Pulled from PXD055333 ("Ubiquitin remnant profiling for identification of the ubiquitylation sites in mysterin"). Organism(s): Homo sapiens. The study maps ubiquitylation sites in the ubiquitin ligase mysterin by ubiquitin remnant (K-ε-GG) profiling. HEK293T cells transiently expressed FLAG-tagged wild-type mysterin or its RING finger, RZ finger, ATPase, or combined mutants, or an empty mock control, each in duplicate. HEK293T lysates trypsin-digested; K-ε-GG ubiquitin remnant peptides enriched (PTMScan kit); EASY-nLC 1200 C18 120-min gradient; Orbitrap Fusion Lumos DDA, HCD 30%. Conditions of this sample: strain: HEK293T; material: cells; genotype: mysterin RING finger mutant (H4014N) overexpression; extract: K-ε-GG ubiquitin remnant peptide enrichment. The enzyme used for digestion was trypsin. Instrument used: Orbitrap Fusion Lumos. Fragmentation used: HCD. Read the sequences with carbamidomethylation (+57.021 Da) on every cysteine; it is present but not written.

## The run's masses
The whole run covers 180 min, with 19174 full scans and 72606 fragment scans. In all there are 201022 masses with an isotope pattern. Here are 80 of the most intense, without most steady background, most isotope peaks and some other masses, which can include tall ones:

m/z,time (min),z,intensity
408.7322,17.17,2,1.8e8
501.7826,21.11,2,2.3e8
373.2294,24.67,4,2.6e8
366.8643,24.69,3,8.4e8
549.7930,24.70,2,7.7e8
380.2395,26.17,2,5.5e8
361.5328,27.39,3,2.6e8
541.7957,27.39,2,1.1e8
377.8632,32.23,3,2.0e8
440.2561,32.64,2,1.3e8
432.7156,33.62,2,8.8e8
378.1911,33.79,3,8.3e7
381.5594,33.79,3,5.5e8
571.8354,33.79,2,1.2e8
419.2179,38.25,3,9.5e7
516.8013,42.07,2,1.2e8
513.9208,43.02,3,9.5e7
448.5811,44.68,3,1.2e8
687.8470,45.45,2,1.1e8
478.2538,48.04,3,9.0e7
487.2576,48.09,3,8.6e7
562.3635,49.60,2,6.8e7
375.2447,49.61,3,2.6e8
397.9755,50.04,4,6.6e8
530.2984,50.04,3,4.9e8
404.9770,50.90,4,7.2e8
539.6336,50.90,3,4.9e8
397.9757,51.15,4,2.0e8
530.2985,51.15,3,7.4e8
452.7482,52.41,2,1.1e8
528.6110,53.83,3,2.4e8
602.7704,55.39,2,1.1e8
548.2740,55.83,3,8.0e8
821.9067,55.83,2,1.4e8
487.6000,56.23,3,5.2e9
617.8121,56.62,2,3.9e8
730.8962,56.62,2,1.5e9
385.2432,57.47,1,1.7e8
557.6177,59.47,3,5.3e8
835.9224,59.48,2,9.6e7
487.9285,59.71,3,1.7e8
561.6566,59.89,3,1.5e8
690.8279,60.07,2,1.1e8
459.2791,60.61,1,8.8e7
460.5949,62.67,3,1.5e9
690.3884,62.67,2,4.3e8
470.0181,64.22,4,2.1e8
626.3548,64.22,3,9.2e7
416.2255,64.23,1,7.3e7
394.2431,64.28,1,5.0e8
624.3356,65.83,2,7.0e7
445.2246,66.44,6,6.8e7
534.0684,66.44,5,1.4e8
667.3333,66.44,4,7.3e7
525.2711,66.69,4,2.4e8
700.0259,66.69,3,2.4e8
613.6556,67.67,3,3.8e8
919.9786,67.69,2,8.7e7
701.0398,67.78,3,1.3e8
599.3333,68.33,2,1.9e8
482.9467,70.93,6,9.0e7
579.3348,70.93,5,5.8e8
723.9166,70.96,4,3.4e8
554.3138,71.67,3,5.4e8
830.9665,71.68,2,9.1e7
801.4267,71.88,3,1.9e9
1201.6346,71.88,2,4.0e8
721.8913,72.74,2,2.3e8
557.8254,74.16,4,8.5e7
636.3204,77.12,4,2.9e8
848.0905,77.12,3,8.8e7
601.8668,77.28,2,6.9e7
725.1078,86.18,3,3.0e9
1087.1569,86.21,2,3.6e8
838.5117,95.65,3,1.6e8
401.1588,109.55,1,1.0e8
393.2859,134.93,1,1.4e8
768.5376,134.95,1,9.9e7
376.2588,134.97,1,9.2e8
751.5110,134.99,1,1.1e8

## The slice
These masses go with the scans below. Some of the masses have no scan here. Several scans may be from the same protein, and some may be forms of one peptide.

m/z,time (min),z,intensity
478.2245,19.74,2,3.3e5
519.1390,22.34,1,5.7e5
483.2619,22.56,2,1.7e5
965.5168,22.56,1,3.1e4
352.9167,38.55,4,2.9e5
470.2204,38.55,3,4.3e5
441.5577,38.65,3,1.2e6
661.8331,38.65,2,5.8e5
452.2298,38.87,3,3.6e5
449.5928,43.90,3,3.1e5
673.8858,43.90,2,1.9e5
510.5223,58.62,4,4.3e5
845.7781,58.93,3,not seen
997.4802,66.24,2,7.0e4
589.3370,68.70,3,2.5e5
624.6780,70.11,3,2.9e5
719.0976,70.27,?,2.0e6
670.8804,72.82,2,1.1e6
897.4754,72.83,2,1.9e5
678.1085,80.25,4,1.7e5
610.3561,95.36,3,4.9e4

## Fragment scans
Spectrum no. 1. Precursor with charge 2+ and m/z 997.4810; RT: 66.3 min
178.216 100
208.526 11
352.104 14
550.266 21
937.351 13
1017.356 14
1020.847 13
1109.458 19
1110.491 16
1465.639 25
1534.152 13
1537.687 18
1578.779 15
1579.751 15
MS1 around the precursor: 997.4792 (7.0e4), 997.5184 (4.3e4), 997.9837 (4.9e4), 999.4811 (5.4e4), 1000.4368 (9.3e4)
Leading candidate: TGASVLNK[GG]WQMNPYDR, tentative
From: ATP-dependent RNA helicase DDX1 (DDX1, Q92499), if the peptide is right
Peak assignments: 550.266: y4; 1465.639: y10; 1578.779: y11

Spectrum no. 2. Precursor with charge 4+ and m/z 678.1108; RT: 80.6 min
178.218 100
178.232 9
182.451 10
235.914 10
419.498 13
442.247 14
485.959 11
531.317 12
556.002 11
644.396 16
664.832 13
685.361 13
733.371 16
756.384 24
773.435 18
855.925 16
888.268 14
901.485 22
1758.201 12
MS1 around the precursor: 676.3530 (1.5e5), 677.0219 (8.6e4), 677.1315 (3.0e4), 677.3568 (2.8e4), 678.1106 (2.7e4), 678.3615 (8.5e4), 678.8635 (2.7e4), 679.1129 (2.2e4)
Leading candidate: AAGGGSYK[GG]GHVDILAPTVQELAALEK, tentative
From: ATP-dependent RNA helicase DDX1 (DDX1, Q92499), if the peptide is right
Peak assignments: 442.247: y8-H2O 2+; 531.317: y5; 644.396: y6; 756.384: b15 2+; 773.435: y7; 901.485: y8

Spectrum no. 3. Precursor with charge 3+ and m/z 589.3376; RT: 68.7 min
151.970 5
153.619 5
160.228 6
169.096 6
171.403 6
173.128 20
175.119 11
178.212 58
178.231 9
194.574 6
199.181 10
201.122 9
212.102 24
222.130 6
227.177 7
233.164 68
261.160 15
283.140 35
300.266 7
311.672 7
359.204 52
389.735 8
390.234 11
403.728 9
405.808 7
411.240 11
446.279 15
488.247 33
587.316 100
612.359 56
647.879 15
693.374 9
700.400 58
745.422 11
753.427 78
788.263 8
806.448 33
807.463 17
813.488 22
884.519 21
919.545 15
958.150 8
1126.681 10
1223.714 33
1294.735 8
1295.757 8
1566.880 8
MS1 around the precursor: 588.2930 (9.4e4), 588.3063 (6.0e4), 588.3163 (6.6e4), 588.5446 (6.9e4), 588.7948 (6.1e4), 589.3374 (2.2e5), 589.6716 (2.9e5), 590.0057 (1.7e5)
Leading candidate: FLPNAPK[GG]ALIVEPSR, confident
From: ATP-dependent RNA helicase DDX1 (DDX1, Q92499)
Peak assignments: 169.096: AP internal; 175.119: y1; 199.181: LI-CO internal; 212.102: PN internal; 227.177: LI internal; 233.164: a2; 261.160: b2; 283.140: PNA internal; 359.204: y3; 488.247: y4; 587.316: y5; 612.359: y10 2+; 647.879: y11 2+; 693.374: PNAPK[GG]A internal; 700.400: y6; 753.427: y13 2+; 813.488: y7; 884.519: y8; 1223.714: y10

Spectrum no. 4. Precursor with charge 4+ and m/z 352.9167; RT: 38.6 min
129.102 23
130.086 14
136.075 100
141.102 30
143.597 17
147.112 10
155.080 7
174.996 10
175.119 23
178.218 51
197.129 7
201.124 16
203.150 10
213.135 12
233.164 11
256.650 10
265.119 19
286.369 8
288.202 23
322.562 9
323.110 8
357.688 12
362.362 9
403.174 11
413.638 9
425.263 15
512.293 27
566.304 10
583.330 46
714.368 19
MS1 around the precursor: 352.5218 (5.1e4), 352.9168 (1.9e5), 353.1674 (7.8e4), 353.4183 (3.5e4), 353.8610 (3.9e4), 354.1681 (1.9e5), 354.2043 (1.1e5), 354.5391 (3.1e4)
Leading candidate: K[GG]CYEMASHLR, confident
From: Profilin-1 (PFN1, P07737)
Peak assignments: 136.075: imm(Y); 175.119: y1; 213.135: y3 2+; 256.650: y4 2+; 288.202: y2; 357.688: y6 2+; 403.174: b2; 425.263: y3; 512.293: y4; 566.304: y5-NH3; 583.330: y5; 714.368: y6

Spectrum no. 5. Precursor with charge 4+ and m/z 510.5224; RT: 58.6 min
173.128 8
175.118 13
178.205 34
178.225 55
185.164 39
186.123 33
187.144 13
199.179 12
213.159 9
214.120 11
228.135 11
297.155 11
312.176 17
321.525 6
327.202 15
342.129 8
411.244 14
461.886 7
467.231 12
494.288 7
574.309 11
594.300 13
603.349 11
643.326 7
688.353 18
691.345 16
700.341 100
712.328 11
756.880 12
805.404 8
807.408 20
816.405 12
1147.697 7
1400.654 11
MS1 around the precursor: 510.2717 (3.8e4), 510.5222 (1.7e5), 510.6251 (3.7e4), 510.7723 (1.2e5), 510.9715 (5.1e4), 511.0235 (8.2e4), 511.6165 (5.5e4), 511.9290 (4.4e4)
Leading candidate: VINVTLPDEK[GG]QNYVHR, confident
From: ATP-dependent RNA helicase DDX1 (DDX1, Q92499)
Peak assignments: 175.118: y1; 185.164: a2; 186.123: NV-CO internal; 213.159: b2; 214.120: NV internal; 228.135: IN internal; 312.176: y2; 327.202: b3; 342.129: PDE internal; 411.244: y3; 467.231: y10 3+; 574.309: y4; 594.300: y8 2+; 688.353: y5; 691.345: y10-H2O 2+; 700.341: y10 2+; 712.328: PDEK[GG]Q internal; 756.880: y11 2+; 807.408: y12 2+; 816.405: y6

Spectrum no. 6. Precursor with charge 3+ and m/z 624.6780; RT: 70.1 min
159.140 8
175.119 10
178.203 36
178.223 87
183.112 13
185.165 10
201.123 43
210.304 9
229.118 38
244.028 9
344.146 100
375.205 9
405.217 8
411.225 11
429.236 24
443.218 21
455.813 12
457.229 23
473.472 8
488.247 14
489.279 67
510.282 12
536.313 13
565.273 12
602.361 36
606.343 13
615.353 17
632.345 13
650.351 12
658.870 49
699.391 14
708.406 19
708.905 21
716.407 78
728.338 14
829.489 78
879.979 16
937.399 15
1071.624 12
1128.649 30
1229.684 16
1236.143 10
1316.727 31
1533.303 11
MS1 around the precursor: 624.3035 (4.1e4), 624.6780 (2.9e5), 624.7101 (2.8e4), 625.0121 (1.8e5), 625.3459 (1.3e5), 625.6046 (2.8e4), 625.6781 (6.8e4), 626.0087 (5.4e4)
Leading candidate: LDDLVSTGK[GG]LNLSQVR, confident
From: ATP-dependent RNA helicase DDX1 (DDX1, Q92499)
Peak assignments: 175.119: y1; 201.123: a2; 229.118: b2; 344.146: b3; 429.236: a4; 457.229: b4; 488.247: STGK[GG] internal; 489.279: y4; 536.313: y8 2+; 602.361: y5; 606.343: y10-H2O 2+; 615.353: y10 2+; 650.351: y11-NH3 2+; 658.870: y11 2+; 708.406: y12 2+; 708.905: y12 2+ isotope; 716.407: y6; 829.489: y7; 879.979: y15 2+; 1071.624: y8; 1128.649: y9; 1229.684: y10; 1316.727: y11

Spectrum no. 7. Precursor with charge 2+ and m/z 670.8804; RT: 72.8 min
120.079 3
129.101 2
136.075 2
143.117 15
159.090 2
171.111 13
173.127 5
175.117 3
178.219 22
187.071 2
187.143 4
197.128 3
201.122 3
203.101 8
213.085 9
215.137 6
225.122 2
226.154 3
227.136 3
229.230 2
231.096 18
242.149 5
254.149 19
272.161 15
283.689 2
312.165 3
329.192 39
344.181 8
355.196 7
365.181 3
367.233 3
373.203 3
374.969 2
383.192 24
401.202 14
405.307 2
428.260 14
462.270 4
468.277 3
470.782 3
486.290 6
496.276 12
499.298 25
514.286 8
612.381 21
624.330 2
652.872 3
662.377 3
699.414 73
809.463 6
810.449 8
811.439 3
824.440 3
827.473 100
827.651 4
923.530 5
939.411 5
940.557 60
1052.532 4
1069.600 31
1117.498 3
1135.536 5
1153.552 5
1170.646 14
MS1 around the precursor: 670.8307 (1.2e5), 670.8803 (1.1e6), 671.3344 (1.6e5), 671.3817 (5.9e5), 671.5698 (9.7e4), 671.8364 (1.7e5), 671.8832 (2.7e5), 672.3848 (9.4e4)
Leading candidate: GLTELQSLAVGPR, confident
From: Chitobiosyldiphosphodolichol beta-mannosyltransferase (ALG1, Q9BT22)
Peak assignments: 143.117: a2; 171.111: b2; 173.127: SL-CO internal; 175.117: y1; 187.143: LT-CO internal; 197.128: LT-H2O internal; 201.122: SL internal; 203.101: TE-CO internal; 213.085: TE-H2O internal; 215.137: LT internal; 231.096: TE internal; 242.149: LQ internal; 254.149: b3-H2O; 272.161: b3; 312.165: y3-NH3; 329.192: y3; 344.181: LTE internal; 383.192: b4-H2O; 401.202: b4; 428.260: y4; 462.270: y9-NH3 2+; 470.782: y9 2+; 486.290: a5; 496.276: b5-H2O; 499.298: y5; 514.286: b5; 612.381: y6; 624.330: b6-H2O; 699.414: y7; 809.463: y8-H2O; 810.449: y8-NH3; 827.473: y8; 923.530: y9-NH3; 940.557: y9; 1170.646: y11

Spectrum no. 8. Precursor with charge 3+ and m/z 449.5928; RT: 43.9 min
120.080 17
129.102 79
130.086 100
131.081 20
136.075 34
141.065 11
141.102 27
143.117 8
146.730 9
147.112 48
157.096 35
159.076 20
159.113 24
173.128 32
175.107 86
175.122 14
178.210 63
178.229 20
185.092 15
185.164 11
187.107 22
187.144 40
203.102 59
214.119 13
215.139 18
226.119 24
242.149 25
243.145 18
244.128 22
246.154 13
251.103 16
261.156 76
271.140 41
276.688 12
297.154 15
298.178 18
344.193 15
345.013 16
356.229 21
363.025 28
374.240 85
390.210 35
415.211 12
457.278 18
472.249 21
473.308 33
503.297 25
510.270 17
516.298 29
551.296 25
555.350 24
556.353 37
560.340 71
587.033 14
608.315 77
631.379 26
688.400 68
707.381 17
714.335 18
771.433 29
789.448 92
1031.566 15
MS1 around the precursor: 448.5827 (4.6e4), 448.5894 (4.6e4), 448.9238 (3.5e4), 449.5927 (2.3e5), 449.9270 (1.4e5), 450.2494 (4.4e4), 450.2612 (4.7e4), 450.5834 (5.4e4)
Leading candidate: TTIK[GG]TGASVLNK, confident
From: ATP-dependent RNA helicase DDX1 (DDX1, Q92499)
Peak assignments: 129.102: y1-H2O; 130.086: y1-NH3; 131.081: y2 2+; 141.065: TG-H2O internal; 147.112: y1; 159.076: TG internal; 159.113: SV-CO internal; 175.107: a2; 185.092: b2-H2O; 187.107: SV internal; 187.144: TI-CO internal; 203.102: b2; 215.139: TI internal; 243.145: y2-H2O; 244.128: y2-NH3; 261.156: y2; 298.178: b3-H2O; 344.193: K[GG]T internal; 356.229: y3-H2O; 374.240: y3; 457.278: TIK[GG] internal; 472.249: K[GG]TGA internal; 473.308: y4; 516.298: y9 2+; 560.340: y5; 631.379: y6; 688.400: y7; 771.433: y8-H2O; 789.448: y8; 1031.566: y9

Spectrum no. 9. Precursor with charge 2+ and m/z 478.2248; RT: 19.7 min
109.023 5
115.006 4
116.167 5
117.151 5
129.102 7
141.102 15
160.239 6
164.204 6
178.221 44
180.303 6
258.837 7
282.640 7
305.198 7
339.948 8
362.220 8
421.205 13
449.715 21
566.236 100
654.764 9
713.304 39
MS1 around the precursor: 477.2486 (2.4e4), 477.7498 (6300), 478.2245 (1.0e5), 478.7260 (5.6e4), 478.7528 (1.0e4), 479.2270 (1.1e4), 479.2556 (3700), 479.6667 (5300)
Leading candidate: no reliable match

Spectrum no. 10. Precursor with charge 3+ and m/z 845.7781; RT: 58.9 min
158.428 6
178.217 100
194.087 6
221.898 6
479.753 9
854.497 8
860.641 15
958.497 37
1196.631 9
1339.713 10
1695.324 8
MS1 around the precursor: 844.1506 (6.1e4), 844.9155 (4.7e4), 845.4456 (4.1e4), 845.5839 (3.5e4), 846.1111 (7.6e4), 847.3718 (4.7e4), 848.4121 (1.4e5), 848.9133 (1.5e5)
Leading candidate: LK[GG]VAPGPSSGSTPGQVPGSSALSSPR, tentative
From: Neuron navigator 1 (NAV1, Q8NEY1), if the peptide is right
Peak assignments: 479.753: y10 2+; 958.497: y10; 1196.631: b12; 1339.713: y14

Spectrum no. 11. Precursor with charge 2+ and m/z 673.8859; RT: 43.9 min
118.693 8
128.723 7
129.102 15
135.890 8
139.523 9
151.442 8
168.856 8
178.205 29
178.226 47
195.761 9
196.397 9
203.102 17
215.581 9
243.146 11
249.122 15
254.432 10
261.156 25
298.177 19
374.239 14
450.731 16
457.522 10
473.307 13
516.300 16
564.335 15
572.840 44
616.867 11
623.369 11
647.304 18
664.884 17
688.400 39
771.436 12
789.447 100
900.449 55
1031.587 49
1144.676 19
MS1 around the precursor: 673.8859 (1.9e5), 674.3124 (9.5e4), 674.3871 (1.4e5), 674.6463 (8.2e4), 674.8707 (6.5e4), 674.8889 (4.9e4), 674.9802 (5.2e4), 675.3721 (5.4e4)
The same neutral mass as scan 8, in a different charge state and at about the same time. Shared peaks include that scan's b2, y2, y3, y4, y7, y8, y9 and y9 2+.
Leading candidate: TTIK[GG]TGASVLNK, confident
From: ATP-dependent RNA helicase DDX1 (DDX1, Q92499)
Peak assignments: 129.102: y1-H2O; 203.102: b2; 243.146: y2-H2O; 261.156: y2; 298.177: b3-H2O; 374.239: y3; 473.307: y4; 516.300: y9 2+; 564.335: y10-NH3 2+; 572.840: y10 2+; 623.369: y11 2+; 664.884: p-H2O 2+; 688.400: y7; 771.436: y8-H2O; 789.447: y8; 1031.587: y9; 1144.676: y10

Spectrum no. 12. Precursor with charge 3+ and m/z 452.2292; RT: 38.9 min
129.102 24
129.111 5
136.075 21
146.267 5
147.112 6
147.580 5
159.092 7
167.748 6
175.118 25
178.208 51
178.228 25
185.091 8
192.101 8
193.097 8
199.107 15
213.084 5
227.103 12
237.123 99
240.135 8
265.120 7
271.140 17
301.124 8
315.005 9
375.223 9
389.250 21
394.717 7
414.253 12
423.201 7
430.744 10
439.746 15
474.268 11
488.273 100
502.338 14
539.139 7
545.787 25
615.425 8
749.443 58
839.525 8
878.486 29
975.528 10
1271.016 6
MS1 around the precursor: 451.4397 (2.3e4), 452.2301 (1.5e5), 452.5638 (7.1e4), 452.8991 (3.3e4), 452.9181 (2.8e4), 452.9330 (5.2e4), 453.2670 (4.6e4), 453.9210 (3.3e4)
Leading candidate: TYDPEGFK[GG]KR, leaning; or TYDPEGFKK[GG]R, doubtful
From: Diphosphoinositol polyphosphate phosphohydrolase 3-alpha (NUDT10, Q8NFP7) (or a close relative)
Peak assignments for the leading candidate: 136.075: imm(Y); 175.118: y1; 199.107: PE-CO internal; 227.103: PE internal; 237.123: a2; 265.120: b2; 375.223: y5 2+; 430.744: y6-H2O 2+; 439.746: y6 2+; 488.273: y7 2+; 545.787: y8 2+; 749.443: y5; 878.486: y6

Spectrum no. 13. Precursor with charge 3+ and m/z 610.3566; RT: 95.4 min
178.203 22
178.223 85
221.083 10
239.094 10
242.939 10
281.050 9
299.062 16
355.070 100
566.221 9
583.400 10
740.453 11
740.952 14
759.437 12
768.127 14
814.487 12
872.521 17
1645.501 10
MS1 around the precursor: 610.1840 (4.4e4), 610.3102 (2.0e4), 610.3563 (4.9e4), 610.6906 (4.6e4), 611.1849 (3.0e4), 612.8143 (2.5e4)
Leading candidate: TTFPNLGLLLEK[GG]LQK, tentative; or TTFPNLGLLLEKLQK[GG], doubtful
From: Zinc finger and BTB domain-containing protein 40 (ZBTB40, Q9NUA8), if the peptide is right
Peak assignments for the leading candidate: 740.453: y12 2+; 740.952: y12 2+ isotope; 759.437: y5; 872.521: y6

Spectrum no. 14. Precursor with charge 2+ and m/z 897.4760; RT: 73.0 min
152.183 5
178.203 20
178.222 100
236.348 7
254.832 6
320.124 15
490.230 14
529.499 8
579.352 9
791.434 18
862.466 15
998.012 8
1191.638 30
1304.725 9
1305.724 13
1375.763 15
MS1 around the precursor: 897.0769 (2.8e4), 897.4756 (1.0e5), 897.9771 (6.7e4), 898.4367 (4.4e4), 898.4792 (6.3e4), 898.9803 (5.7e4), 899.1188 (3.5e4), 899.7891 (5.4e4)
Leading candidate: DGFVALSK[GG]APDGYIVK, fairly confident
From: ATP-dependent RNA helicase DDX1 (DDX1, Q92499)
Peak assignments: 320.124: b3; 490.230: b5; 579.352: y5; 791.434: y7; 862.466: y8; 1191.638: y10; 1304.725: y11; 1305.724: y11 isotope; 1375.763: y12

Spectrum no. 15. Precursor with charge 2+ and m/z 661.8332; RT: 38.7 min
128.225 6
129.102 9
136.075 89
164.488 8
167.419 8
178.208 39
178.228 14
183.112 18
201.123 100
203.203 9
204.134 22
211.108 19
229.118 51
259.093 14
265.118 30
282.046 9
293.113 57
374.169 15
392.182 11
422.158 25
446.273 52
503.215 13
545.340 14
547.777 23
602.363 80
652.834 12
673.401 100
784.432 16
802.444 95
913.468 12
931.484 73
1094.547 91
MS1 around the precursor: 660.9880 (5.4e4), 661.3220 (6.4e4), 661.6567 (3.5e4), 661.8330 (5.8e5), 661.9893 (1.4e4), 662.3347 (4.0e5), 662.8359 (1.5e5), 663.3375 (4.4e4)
Leading candidate: EVYEEAGVK[GG]GK, confident
From: Diphosphoinositol polyphosphate phosphohydrolase 3-alpha (NUDT10, Q8NFP7) (or a close relative)
Peak assignments: 129.102: y1-H2O; 136.075: imm(Y); 201.123: a2; 204.134: y2; 211.108: b2-H2O; 229.118: b2; 259.093: EE internal; 265.118: YE-CO internal; 293.113: YE internal; 374.169: b3-H2O; 392.182: b3; 422.158: YEE internal; 446.273: y3; 503.215: b4-H2O; 545.340: y4; 547.777: y9 2+; 602.363: y5; 652.834: p-H2O 2+; 673.401: y6; 784.432: y7-H2O; 802.444: y7; 913.468: y8-H2O; 931.484: y8; 1094.547: y9

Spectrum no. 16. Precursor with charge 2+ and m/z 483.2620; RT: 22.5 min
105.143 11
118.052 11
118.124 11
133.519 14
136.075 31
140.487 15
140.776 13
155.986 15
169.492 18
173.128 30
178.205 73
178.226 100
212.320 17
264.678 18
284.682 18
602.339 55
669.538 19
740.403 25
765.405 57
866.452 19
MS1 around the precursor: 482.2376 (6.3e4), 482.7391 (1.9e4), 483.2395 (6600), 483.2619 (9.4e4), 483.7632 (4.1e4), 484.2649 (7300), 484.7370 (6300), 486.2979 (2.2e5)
Leading candidate: VTYGQK[GG]R, confident
From: ATP-dependent RNA helicase DDX1 (DDX1, Q92499)
Peak assignments: 136.075: imm(Y); 173.128: a2; 602.339: y4; 765.405: y5; 866.452: y6

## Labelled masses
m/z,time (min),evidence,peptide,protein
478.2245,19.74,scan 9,unknown,-
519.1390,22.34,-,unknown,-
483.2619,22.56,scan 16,VTYGQK[GG]R,DDX1
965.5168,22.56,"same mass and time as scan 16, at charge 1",VTYGQK[GG]R,DDX1
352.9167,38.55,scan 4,K[GG]CYEMASHLR,PFN1
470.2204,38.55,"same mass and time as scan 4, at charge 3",K[GG]CYEMASHLR,PFN1
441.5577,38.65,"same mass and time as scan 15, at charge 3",EVYEEAGVK[GG]GK,NUDT10 (or a close relative)
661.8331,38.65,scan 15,EVYEEAGVK[GG]GK,NUDT10 (or a close relative)
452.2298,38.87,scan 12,TYDPEGFK[GG]KR (site uncertain),NUDT10 (or a close relative)
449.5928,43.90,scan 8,TTIK[GG]TGASVLNK,DDX1
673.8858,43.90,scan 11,TTIK[GG]TGASVLNK,DDX1
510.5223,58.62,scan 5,VINVTLPDEK[GG]QNYVHR,DDX1
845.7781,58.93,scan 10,LK[GG]VAPGPSSGSTPGQVPGSSALSSPR (uncertain),"NAV1, if the peptide is right"
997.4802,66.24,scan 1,TGASVLNK[GG]WQMNPYDR (uncertain),"DDX1, if the peptide is right"
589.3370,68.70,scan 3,FLPNAPK[GG]ALIVEPSR,DDX1
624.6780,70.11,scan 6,LDDLVSTGK[GG]LNLSQVR,DDX1
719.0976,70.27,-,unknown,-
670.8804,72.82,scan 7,GLTELQSLAVGPR,ALG1
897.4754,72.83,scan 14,DGFVALSK[GG]APDGYIVK,DDX1
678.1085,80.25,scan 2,AAGGGSYK[GG]GHVDILAPTVQELAALEK (uncertain),"DDX1, if the peptide is right"
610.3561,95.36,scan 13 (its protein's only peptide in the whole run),TTFPNLGLLLEK[GG]LQK (uncertain),"ZBTB40, if the peptide is right (rests on one peptide)"

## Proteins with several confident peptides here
- Scans 3, 5, 6, 8, 11, 14 and 16: 6 peptides of ATP-dependent RNA helicase DDX1 (DDX1, Q92499). These scans cover residues 79-90, 253-268, 282-296, 350-365, 587-602 and 688-694 of its 740 residues. Scans 1 and 2 may belong here too.
- Scans 12 and 15: 2 peptides of Diphosphoinositol polyphosphate phosphohydrolase 3-alpha (NUDT10, Q8NFP7). These scans cover residues 10-19 and 65-75 of its 164 residues. Each could also come from a close relative.